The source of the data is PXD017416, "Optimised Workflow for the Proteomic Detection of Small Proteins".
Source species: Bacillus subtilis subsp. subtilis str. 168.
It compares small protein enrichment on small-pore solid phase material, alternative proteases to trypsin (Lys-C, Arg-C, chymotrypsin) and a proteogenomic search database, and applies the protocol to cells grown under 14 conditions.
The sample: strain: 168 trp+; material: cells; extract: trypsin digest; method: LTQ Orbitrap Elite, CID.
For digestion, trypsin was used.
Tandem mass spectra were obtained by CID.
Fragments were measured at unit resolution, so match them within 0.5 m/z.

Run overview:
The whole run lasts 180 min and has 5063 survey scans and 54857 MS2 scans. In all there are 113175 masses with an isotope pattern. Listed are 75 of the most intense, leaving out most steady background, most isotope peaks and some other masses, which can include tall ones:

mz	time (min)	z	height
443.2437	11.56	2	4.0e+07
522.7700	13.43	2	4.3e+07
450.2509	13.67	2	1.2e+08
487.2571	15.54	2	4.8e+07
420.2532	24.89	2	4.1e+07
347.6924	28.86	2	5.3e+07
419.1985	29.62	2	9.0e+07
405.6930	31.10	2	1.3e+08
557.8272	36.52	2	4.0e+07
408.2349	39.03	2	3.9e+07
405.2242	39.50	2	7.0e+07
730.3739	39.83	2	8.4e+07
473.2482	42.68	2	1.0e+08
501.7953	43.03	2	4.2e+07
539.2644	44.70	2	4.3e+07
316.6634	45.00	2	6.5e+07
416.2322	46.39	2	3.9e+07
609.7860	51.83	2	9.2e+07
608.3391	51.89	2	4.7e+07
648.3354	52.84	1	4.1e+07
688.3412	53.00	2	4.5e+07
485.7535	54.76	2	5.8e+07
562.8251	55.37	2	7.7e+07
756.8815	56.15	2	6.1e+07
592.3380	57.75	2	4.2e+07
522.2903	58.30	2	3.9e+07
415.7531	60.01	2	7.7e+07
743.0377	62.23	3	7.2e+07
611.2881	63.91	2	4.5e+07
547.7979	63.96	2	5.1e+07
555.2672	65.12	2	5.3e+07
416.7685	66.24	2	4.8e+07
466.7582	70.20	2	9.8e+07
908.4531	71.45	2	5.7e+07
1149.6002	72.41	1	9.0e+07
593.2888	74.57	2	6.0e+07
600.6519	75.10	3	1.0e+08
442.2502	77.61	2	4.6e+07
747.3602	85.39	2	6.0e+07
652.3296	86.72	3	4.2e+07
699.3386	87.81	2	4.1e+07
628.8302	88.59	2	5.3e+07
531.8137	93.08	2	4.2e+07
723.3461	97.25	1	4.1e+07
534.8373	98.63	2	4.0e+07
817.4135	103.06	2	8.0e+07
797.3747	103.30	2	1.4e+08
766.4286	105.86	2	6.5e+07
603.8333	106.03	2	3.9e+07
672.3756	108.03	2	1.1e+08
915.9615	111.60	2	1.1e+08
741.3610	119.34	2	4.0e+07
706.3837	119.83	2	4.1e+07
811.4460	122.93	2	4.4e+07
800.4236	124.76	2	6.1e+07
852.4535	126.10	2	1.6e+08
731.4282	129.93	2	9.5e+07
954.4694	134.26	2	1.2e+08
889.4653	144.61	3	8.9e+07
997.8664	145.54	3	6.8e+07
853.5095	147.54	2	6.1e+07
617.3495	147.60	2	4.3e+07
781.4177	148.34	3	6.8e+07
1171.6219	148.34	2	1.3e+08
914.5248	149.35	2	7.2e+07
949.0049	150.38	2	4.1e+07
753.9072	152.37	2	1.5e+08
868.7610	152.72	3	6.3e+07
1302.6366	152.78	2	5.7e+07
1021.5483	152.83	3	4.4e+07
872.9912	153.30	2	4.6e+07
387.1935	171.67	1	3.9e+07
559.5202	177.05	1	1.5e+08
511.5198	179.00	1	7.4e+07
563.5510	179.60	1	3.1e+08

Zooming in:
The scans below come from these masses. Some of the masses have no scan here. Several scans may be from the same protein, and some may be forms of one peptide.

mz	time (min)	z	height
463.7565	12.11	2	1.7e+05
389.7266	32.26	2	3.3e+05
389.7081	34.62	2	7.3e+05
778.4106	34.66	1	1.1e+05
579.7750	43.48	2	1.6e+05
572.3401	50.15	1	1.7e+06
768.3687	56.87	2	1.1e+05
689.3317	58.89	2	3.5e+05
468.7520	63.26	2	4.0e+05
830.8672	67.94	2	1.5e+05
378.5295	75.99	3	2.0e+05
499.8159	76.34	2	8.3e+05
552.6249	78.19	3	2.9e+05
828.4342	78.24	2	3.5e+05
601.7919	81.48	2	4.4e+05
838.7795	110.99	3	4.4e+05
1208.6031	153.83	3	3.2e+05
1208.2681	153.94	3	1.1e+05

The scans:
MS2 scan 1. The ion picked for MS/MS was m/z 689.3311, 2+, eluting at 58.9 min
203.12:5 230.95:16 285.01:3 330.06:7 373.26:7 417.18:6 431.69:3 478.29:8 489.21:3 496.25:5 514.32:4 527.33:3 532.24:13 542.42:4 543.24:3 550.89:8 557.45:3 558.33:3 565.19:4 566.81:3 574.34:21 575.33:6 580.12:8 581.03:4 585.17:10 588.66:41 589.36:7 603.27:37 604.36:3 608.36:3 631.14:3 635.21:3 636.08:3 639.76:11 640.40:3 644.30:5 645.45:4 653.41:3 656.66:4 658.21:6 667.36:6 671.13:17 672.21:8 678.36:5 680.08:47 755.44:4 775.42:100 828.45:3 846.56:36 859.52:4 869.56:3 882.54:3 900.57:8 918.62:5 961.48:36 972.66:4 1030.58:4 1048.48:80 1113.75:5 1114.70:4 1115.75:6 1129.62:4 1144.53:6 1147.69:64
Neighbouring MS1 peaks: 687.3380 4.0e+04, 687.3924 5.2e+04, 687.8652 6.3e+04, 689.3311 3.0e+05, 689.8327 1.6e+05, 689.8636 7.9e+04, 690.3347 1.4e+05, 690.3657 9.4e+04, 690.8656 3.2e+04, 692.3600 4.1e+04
Fragment annotation: 478.29 -> y(4) | 678.36 -> y(6) | 775.42 -> y(7) | 846.56 -> y(8) | 961.48 -> y(9) | 1048.48 -> y(10) | 1147.69 -> y(11) | 639.76 -> y(12) 2+ | 230.95 -> b(2) | 330.06 -> b(3) | 417.18 -> b(4) | 532.24 -> b(5) | 603.27 -> b(6) | 900.57 -> b(9) | 1144.53 -> b(11) | 828.45 -> y(8)-H2O | 1030.58 -> y(10)-H2O | 1129.62 -> y(11)-H2O | 514.32 -> b(5)-H2O | 585.17 -> b(6)-H2O | 882.54 -> b(9)-H2O | 203.12 -> a(2) | 574.34 -> y(11) 2+ or y(5)-NH3 | 680.08 -> p-H2O 2+ | 604.36 -> b(6) M+1
Peptide call: VMVSDAPSLDESK, 99%
From: Penicillin-binding protein 1A/1B (ponA, P39793)

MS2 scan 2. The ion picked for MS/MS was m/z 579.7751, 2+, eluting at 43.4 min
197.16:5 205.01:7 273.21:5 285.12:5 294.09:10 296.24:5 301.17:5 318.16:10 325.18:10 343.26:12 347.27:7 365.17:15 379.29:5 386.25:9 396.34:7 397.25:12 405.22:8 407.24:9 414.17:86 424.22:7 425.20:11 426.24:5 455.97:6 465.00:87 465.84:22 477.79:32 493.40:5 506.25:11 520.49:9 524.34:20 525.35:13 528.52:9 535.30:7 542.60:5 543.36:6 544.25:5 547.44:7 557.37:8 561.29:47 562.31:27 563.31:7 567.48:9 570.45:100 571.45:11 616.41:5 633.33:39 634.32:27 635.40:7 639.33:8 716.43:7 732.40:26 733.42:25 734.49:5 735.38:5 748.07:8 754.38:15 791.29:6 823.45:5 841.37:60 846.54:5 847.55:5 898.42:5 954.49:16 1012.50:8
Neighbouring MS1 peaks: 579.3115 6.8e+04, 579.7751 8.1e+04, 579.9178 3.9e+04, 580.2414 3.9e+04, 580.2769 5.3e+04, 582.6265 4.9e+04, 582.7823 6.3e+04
Fragment annotation: 424.22 -> y(3) | 639.33 -> y(5) | 754.38 -> y(6) | 841.37 -> y(7) | 954.49 -> y(8) | 477.79 -> y(8) 2+ | 205.01 -> b(2) | 318.16 -> b(3) | 405.22 -> b(4) | 520.49 -> b(5) | 898.42 -> b(8) | 1012.50 -> b(9) | 407.24 -> y(3)-NH3 | 535.30 -> y(4)-NH3 | 823.45 -> y(7)-H2O | 570.45 -> p-H2O 2+
Peptide call: GFISDSQYNK, 99%
From: Penicillin-binding protein 1A/1B (ponA, P39793)

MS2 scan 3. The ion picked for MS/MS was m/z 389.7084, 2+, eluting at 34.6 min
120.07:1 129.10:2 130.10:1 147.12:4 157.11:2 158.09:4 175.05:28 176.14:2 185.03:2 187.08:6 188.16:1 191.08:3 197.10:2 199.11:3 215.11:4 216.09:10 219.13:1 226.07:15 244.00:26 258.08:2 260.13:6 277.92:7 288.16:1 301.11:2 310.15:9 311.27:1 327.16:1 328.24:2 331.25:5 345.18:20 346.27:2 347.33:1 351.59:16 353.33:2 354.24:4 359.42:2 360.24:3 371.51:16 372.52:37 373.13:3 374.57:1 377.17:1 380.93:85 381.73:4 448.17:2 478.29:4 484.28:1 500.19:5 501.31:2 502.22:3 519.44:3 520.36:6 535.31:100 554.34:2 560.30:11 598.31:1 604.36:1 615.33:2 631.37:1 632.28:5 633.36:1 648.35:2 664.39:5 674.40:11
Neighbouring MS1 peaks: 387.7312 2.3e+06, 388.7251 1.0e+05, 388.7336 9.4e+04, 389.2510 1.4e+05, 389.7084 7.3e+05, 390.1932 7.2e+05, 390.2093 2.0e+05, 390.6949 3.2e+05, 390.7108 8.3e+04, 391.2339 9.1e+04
Fragment annotation: 147.12 -> y(1) | 260.13 -> y(2) | 331.25 -> y(3) | 478.29 -> y(4) | 535.31 -> y(5) | 664.39 -> y(6) | 244.00 -> b(2) | 632.28 -> b(6) | 129.10 -> y(1)-H2O | 226.07 -> b(2)-H2O | 502.22 -> b(5)-NH3 | 615.33 -> b(6)-NH3 | 216.09 -> a(2) | 380.93 -> p-H2O 2+ | 633.36 -> b(6) M+1
Peptide call: NEGFAIK, 99%
From: Uncharacterized isochorismatase family protein YrdC (yrdC, O07081)

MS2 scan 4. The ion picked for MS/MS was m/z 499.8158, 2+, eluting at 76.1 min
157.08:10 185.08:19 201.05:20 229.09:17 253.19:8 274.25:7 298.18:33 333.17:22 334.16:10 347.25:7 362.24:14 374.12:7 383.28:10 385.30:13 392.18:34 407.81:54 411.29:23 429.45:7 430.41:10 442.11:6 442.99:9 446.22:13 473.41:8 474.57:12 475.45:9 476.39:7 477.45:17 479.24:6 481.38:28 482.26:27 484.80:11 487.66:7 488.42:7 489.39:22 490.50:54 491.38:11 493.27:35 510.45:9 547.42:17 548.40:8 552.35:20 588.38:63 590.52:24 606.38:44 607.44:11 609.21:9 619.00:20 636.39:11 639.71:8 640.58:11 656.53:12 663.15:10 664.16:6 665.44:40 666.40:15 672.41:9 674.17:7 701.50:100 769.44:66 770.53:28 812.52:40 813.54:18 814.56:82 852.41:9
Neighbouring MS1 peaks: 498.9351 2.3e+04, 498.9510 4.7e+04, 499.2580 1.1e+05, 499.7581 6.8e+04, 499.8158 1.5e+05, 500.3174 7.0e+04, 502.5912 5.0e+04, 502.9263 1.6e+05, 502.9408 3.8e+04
Fragment annotation: 489.39 -> y(4) | 588.38 -> y(5) | 701.50 -> y(6) | 814.56 -> y(7) | 407.81 -> y(7) 2+ | 185.08 -> b(2) | 298.18 -> b(3) | 411.29 -> b(4) | 510.45 -> b(5) | 852.41 -> b(8) | 157.08 -> a(2) | 490.50 -> p-H2O 2+
Peptide call: ALIIVDVQK, 99%
From: Uncharacterized isochorismatase family protein YrdC (yrdC, O07081)

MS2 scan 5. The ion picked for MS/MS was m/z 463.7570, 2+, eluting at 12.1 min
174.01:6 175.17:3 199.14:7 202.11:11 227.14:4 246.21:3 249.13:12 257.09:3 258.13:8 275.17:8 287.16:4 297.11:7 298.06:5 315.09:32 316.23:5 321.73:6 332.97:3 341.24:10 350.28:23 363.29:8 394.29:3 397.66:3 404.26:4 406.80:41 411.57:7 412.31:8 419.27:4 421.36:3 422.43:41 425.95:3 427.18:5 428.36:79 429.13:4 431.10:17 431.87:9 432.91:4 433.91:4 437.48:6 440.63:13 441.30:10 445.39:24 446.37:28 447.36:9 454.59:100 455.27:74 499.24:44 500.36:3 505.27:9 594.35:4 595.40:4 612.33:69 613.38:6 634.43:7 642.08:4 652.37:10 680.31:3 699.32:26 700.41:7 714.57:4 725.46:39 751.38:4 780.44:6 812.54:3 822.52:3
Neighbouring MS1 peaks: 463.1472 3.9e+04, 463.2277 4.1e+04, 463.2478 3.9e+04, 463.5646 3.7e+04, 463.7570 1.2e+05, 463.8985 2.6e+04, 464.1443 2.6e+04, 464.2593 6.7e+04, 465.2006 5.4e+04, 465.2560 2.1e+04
Fragment annotation: 275.17 -> y(2) | 412.31 -> y(3) | 499.24 -> y(4) | 612.33 -> y(5) | 725.46 -> y(6) | 363.29 -> y(6) 2+ | 812.54 -> y(7) | 406.80 -> y(7) 2+ | 202.11 -> b(2) | 315.09 -> b(3) | 428.36 -> b(4) | 652.37 -> b(6) | 780.44 -> b(7) | 258.13 -> y(2)-NH3 | 394.29 -> y(3)-H2O | 594.35 -> y(5)-H2O | 297.11 -> b(3)-H2O | 634.43 -> b(6)-H2O | 287.16 -> a(3) | 454.59 -> p-H2O 2+ | 500.36 -> y(4) M+1 | 613.38 -> y(5) M+1
Peptide call: NSLLSHQK, 99%
From: Penicillin-binding protein 1A/1B (ponA, P39793)

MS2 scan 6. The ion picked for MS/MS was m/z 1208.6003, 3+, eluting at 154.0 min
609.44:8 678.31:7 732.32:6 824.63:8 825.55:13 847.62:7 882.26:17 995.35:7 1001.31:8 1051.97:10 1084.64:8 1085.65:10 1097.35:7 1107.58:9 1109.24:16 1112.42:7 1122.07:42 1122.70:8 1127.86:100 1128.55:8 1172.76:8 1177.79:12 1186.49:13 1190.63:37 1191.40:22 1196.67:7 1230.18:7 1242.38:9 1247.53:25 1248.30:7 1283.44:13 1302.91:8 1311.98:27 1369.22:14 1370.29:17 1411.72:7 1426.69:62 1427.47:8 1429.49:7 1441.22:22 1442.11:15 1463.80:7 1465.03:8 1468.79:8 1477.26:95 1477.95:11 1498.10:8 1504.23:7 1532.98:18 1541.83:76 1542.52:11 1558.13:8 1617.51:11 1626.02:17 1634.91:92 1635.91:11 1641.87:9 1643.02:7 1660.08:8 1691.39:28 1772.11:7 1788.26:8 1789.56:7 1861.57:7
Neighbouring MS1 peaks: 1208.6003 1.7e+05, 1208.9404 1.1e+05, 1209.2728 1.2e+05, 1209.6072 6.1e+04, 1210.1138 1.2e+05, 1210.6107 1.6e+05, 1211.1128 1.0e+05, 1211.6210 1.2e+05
Fragment annotation: 1463.80 -> y(12) | 732.32 -> y(12) 2+ | 825.55 -> y(14) 2+ | 882.26 -> y(15) 2+ | 995.35 -> y(17) 2+ | 1051.97 -> y(18) 2+ | 1109.24 -> y(19) 2+ | 1190.63 -> y(20) 2+ | 1247.53 -> y(21) 2+ | 1311.98 -> y(22) 2+ | 1369.22 -> y(23) 2+ | 1426.69 -> y(24) 2+ | 1477.26 -> y(25) 2+ | 1541.83 -> y(26) 2+ | 1634.91 -> y(28) 2+ | 1691.39 -> y(29) 2+ | 1127.86 -> y(29) 3+ | 1302.91 -> y(22)-H2O 2+ | 1532.98 -> y(26)-H2O 2+ | 1626.02 -> y(28)-H2O 2+ | 1122.07 -> y(29)-H2O 3+
Peptide call: IELGEETN[+0.9840]DELYDLLLLADPSKDIVDEYLER, 80%
From: Uncharacterized N-acetyltransferase YvbK (yvbK, O32248), if the peptide is right

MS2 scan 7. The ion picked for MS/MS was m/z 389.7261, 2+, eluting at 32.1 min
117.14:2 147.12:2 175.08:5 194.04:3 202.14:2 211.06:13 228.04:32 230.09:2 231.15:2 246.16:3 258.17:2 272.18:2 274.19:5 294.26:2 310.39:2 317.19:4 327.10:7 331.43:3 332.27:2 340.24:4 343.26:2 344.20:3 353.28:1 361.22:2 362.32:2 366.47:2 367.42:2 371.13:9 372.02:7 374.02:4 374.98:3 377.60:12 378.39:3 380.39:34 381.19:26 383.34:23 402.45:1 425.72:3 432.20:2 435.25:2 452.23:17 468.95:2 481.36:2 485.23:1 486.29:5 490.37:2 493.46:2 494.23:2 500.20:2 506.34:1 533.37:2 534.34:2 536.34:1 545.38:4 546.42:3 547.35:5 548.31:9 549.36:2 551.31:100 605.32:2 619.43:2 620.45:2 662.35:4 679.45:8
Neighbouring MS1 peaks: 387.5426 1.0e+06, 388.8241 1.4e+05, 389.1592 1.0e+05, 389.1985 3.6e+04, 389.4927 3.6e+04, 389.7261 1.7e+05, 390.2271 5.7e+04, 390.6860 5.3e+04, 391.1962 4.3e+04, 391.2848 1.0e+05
Fragment annotation: 147.12 -> y(1) | 452.23 -> y(4) | 551.31 -> y(5) | 679.45 -> y(6) | 228.04 -> b(2) | 327.10 -> b(3) | 533.37 -> y(5)-H2O | 662.35 -> y(6)-NH3 | 211.06 -> b(2)-NH3 | 380.39 -> p-H2O 2+
Peptide call: VQVASFK, 99%
From: Putative RNA methyltransferase YpsC (ypsC, P50840)

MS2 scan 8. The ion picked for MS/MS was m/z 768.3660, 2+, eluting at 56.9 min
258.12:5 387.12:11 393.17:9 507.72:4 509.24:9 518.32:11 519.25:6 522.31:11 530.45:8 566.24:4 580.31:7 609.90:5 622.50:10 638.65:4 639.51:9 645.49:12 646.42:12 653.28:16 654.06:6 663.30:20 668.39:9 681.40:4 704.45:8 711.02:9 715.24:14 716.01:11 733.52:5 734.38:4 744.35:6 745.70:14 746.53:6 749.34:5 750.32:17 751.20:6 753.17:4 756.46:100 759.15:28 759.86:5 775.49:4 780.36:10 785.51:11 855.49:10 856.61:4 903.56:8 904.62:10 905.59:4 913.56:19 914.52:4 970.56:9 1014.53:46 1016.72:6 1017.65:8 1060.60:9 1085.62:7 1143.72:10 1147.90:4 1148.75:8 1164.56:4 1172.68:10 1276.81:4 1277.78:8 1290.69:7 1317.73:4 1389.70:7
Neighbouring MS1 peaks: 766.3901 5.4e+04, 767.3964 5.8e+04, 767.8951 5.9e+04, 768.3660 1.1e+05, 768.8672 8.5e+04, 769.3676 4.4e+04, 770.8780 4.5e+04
Fragment annotation: 530.45 -> y(5) | 756.46 -> y(7) | 855.49 -> y(8) | 970.56 -> y(9) | 1085.62 -> y(10) | 1172.68 -> y(11) | 668.39 -> y(12) 2+ | 566.24 -> b(5) | 681.40 -> b(6) | 780.36 -> b(7) | 1290.69 -> b(12) | 1317.73 -> y(12)-H2O | 663.30 -> b(6)-H2O | 653.28 -> a(6) | 759.15 -> p-H2O 2+ | 856.61 -> y(8) M+1
Peptide call: EAYSDDVPEGQVVK, 99%
From: Serine/threonine-protein kinase PrkC (prkC, O34507)

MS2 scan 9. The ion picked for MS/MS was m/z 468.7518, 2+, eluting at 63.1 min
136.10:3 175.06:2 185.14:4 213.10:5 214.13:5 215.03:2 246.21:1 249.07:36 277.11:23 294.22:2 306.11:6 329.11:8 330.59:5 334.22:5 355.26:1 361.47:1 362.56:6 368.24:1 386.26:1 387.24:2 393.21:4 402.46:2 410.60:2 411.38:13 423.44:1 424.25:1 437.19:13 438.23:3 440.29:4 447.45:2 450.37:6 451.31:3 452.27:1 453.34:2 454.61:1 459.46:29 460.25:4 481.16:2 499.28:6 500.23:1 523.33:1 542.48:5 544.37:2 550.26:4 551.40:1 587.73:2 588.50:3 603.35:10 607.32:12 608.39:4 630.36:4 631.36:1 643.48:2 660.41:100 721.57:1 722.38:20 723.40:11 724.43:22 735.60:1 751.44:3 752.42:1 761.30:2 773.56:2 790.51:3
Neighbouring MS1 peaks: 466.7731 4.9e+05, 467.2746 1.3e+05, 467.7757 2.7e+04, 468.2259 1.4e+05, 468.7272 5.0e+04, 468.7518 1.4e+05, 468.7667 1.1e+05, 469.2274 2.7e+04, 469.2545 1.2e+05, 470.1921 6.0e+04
Fragment annotation: 393.21 -> y(3) | 603.35 -> y(5) | 660.41 -> y(6) | 277.11 -> b(2) | 334.22 -> b(3) | 544.37 -> b(5) | 249.07 -> a(2)
Peptide call: YLGPISMR, 99%
From: Penicillin-binding protein 1A/1B (ponA, P39793)

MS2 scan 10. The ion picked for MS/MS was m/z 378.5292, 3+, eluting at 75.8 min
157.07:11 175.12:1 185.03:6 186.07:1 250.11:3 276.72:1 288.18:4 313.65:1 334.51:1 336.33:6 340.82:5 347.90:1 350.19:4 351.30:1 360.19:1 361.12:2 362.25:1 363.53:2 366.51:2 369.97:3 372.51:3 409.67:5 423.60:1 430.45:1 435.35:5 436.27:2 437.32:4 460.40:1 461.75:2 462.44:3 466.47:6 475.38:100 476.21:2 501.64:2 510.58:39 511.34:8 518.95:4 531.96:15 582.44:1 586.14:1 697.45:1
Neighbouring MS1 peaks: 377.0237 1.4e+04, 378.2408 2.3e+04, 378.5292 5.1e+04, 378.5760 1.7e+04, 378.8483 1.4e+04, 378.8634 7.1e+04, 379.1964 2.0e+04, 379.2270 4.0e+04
Fragment annotation: 288.18 -> y(2) | 435.35 -> y(3) | 475.38 -> y(7) 2+ | 531.96 -> y(8) 2+ | 185.03 -> b(2) | 437.32 -> b(4) | 350.19 -> b(6) 2+ | 157.07 -> a(2) or y(1)-H2O | 436.27 -> y(3) M+1
Peptide call: AIDHDFFLR, 65%; else AIDHDFFIR, 30%
From: Uncharacterized N-acetyltransferase YvbK (yvbK, O32248)

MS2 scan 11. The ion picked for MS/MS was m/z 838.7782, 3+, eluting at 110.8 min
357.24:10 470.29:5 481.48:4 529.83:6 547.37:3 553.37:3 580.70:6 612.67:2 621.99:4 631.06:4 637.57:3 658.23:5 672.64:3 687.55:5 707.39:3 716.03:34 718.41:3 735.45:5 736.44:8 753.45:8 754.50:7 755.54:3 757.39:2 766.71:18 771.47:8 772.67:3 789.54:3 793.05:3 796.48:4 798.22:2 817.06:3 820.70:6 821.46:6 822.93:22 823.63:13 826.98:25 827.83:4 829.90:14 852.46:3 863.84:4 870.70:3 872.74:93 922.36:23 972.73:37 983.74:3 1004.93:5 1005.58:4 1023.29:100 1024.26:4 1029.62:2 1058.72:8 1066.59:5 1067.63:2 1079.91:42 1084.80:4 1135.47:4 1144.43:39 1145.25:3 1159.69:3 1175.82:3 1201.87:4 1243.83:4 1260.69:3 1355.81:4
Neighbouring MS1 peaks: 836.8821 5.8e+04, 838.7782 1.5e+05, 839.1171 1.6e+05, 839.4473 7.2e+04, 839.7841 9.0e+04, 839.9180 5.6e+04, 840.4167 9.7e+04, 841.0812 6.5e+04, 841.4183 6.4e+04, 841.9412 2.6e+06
Fragment annotation: 1058.72 -> y(9) | 1159.69 -> y(10) | 1260.69 -> y(11) | 631.06 -> y(11) 2+ | 687.55 -> y(12) 2+ | 716.03 -> y(13) 2+ | 766.71 -> y(14) 2+ | 822.93 -> y(15) 2+ | 872.74 -> y(16) 2+ | 922.36 -> y(17) 2+ | 972.73 -> y(18) 2+ | 1023.29 -> y(19) 2+ | 1079.91 -> y(20) 2+ | 1144.43 -> y(21) 2+ | 357.24 -> b(3) | 470.29 -> b(4) | 771.47 -> b(7) | 870.70 -> b(8) | 983.74 -> b(9) | 1084.80 -> b(10) | 1355.81 -> b(13) | 547.37 -> y(5)-H2O | 553.37 -> b(5)-H2O | 753.45 -> b(7)-H2O
Peptide call: LNEITTVVITGLTTPHC[+57.0215]VSTTTR, 99%
From: Uncharacterized isochorismatase family protein YrdC (yrdC, O07081)

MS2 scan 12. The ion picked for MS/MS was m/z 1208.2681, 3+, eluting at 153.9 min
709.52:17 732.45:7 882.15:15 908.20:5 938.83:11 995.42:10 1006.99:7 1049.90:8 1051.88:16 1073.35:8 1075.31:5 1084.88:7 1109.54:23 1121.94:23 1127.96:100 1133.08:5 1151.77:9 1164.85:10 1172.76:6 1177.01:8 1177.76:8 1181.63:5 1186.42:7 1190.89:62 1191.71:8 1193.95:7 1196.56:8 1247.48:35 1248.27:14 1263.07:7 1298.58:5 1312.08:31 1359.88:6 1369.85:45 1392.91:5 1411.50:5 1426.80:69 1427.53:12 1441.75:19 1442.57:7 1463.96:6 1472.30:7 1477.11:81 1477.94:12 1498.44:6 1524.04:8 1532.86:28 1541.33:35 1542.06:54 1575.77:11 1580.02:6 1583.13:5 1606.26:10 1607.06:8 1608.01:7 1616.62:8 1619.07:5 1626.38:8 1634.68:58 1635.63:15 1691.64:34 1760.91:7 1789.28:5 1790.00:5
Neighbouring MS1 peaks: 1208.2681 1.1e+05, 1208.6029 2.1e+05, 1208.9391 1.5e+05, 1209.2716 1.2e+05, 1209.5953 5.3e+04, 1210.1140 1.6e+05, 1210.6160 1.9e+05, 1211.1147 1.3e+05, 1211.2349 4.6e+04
Fragment annotation: 709.52 -> y(5) | 1151.77 -> y(9) | 732.45 -> y(12) 2+ | 882.15 -> y(15) 2+ | 938.83 -> y(16) 2+ | 995.42 -> y(17) 2+ | 1051.88 -> y(18) 2+ | 1109.54 -> y(19) 2+ | 1190.89 -> y(20) 2+ | 1247.48 -> y(21) 2+ | 1312.08 -> y(22) 2+ | 1477.11 -> y(25) 2+ | 1541.33 -> y(26) 2+ | 1606.26 -> y(27) 2+ | 1127.96 -> y(29) 3+ | 1172.76 -> b(21) 2+ | 1181.63 -> y(20)-H2O 2+ | 1634.68 -> b(14) or y(28) 2+
Peptide call: IELGEETNDELYDLLLLADPSKDIVDEYLER, 90%
From: Uncharacterized N-acetyltransferase YvbK (yvbK, O32248)

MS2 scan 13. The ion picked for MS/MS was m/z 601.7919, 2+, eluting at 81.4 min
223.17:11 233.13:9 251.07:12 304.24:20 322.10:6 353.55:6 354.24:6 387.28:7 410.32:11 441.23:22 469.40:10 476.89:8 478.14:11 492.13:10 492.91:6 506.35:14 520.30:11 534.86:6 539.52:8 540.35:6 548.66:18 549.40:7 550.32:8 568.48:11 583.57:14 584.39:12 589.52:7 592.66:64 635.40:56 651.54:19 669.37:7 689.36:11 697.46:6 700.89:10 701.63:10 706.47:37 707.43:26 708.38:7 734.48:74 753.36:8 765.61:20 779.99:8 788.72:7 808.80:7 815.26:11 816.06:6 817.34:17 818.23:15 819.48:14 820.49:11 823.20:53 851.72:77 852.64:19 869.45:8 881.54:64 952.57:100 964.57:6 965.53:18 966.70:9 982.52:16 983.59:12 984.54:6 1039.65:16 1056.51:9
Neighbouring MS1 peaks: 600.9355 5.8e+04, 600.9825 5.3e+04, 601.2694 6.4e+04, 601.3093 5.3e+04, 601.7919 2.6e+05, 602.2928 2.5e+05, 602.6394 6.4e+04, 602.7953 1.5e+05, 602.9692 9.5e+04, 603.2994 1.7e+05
Fragment annotation: 506.35 -> y(4) | 635.40 -> y(5) | 734.48 -> y(6) | 881.54 -> y(7) | 952.57 -> y(8) | 476.89 -> y(8) 2+ | 1039.65 -> y(9) | 520.30 -> y(9) 2+ | 251.07 -> b(2) | 322.10 -> b(3) | 469.40 -> b(4) | 568.48 -> b(5) | 697.46 -> b(6) | 1056.51 -> b(9) | 233.13 -> b(2)-H2O | 304.24 -> b(3)-H2O | 550.32 -> b(5)-H2O | 223.17 -> a(2) | 669.37 -> a(6) | 441.23 -> a(4) or y(7) 2+ | 592.66 -> p-H2O 2+
Peptide call: YSAFVEEVMK, 99%
From: Penicillin-binding protein 1A/1B (ponA, P39793)

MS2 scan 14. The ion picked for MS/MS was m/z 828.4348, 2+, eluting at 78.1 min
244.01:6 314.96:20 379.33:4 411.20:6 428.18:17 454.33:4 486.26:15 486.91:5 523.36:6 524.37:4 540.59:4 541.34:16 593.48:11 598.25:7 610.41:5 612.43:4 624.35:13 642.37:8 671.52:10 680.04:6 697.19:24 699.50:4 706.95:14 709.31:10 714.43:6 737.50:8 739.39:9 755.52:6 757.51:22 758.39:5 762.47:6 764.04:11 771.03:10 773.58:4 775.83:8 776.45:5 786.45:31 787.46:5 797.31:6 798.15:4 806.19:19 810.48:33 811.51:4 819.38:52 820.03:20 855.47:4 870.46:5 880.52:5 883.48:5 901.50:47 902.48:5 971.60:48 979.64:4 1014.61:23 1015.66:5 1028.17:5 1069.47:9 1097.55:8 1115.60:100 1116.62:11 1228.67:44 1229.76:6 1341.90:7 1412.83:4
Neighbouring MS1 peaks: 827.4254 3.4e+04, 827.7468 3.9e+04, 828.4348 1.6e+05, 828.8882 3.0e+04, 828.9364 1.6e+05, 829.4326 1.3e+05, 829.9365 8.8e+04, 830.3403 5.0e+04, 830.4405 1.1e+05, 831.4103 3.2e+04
Fragment annotation: 454.33 -> y(4) | 612.43 -> y(6) | 699.50 -> y(7) | 786.45 -> y(8) | 901.50 -> y(9) | 1014.61 -> y(10) | 1115.60 -> y(11) | 1228.67 -> y(12) | 1341.90 -> y(13) | 671.52 -> y(13) 2+ | 1412.83 -> y(14) | 706.95 -> y(14) 2+ | 771.03 -> y(15) 2+ | 244.01 -> b(2) | 428.18 -> b(4) | 541.34 -> b(5) | 642.37 -> b(6) | 755.52 -> b(7) | 870.46 -> b(8) | 379.33 -> y(3)-H2O | 883.48 -> y(9)-H2O | 1097.55 -> y(11)-H2O | 411.20 -> b(4)-NH3 | 523.36 -> b(5)-H2O | 624.35 -> b(6)-H2O | 737.50 -> b(7)-H2O | 819.38 -> p-H2O 2+ | 787.46 -> y(8) M+1 | 902.48 -> y(9) M+1 | 1015.66 -> y(10) M+1 | 1116.62 -> y(11) M+1 | 1229.76 -> y(12) M+1
Peptide call: DQALITLDSSGTGLHK, 99%
From: Putative RNA methyltransferase YpsC (ypsC, P50840)

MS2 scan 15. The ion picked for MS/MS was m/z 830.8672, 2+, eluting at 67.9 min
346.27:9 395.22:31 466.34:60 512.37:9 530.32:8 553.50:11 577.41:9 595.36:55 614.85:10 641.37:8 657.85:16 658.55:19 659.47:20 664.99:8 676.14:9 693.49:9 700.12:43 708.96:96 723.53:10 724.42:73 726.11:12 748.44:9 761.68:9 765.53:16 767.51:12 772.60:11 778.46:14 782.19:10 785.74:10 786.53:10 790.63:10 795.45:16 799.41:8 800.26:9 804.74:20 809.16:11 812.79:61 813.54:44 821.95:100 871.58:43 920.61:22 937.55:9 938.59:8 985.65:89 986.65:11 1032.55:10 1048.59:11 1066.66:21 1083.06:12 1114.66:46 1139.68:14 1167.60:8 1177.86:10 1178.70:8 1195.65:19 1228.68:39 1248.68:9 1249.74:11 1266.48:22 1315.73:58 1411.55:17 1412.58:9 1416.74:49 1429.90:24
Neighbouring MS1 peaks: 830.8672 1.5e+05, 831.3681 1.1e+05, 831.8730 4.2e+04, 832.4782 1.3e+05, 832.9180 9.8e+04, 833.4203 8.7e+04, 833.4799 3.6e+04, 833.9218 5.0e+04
Fragment annotation: 395.22 -> y(3) | 466.34 -> y(4) | 595.36 -> y(5) | 724.42 -> y(6) | 871.58 -> y(7) | 985.65 -> y(8) | 1114.66 -> y(9) | 1228.68 -> y(10) | 614.85 -> y(10) 2+ | 1315.73 -> y(11) | 1416.74 -> y(12) | 708.96 -> y(12) 2+ | 765.53 -> y(13) 2+ | 346.27 -> b(3) | 790.63 -> b(7) | 937.55 -> b(8) | 1066.66 -> b(9) | 1195.65 -> b(10) | 1266.48 -> b(11) | 1429.90 -> b(12) | 577.41 -> y(5)-H2O | 530.32 -> b(5)-NH3 | 659.47 -> b(6)-NH3 | 772.60 -> b(7)-H2O | 920.61 -> b(8)-NH3 | 1048.59 -> b(9)-H2O | 1248.68 -> b(11)-H2O | 1249.74 -> b(11)-NH3 | 658.55 -> b(6)-H2O or y(11) 2+ | 821.95 -> p-H2O 2+ | 986.65 -> y(8) M+1
Peptide call: MLTSNENFEEAYGR, 99%
From: Putative RNA methyltransferase YpsC (ypsC, P50840)

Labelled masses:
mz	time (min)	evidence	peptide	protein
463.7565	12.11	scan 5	NSLLSHQK	ponA
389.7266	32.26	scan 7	VQVASFK	ypsC
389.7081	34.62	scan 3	NEGFAIK	yrdC
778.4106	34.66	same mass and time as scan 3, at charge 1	NEGFAIK	yrdC
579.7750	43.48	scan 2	GFISDSQYNK	ponA
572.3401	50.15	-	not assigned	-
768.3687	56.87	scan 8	EAYSDDVPEGQVVK	prkC
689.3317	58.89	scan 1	VMVSDAPSLDESK	ponA
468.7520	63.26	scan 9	YLGPISMR	ponA
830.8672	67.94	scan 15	MLTSNENFEEAYGR	ypsC
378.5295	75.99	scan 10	AIDHDFFLR (I or L uncertain)	yvbK
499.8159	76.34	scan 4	ALIIVDVQK	yrdC
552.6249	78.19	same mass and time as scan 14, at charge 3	DQALITLDSSGTGLHK	ypsC
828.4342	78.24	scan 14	DQALITLDSSGTGLHK	ypsC
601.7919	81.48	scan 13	YSAFVEEVMK	ponA
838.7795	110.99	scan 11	LNEITTVVITGLTTPHC[+57.0215]VSTTTR	yrdC
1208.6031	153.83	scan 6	IELGEETN[+0.9840]DELYDLLLLADPSKDIVDEYLER (uncertain)	yvbK, if the peptide is right
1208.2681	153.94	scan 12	IELGEETNDELYDLLLLADPSKDIVDEYLER	yvbK

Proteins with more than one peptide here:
- Scans 1, 2, 5, 9 and 13: 5 peptides of Penicillin-binding protein 1A/1B (ponA, P39793). These scans cover residues 58-70, 157-164, 263-272, 297-306 and 433-440 of its 914 residues.
- Scans 3, 4 and 11: 3 peptides of Uncharacterized isochorismatase family protein YrdC (yrdC, O07081). These scans cover residues 6-14, 65-71 and 102-124 of its 187 residues.
- Scans 7, 14 and 15: 3 peptides of Putative RNA methyltransferase YpsC (ypsC, P50840). These scans cover residues 60-66, 148-163 and 338-351 of its 385 residues.
- Scans 10 and 12: 2 peptides of Uncharacterized N-acetyltransferase YvbK (yvbK, O32248). These scans cover residues 8-38 and 124-132 of its 155 residues. Scan 6 may belong here too.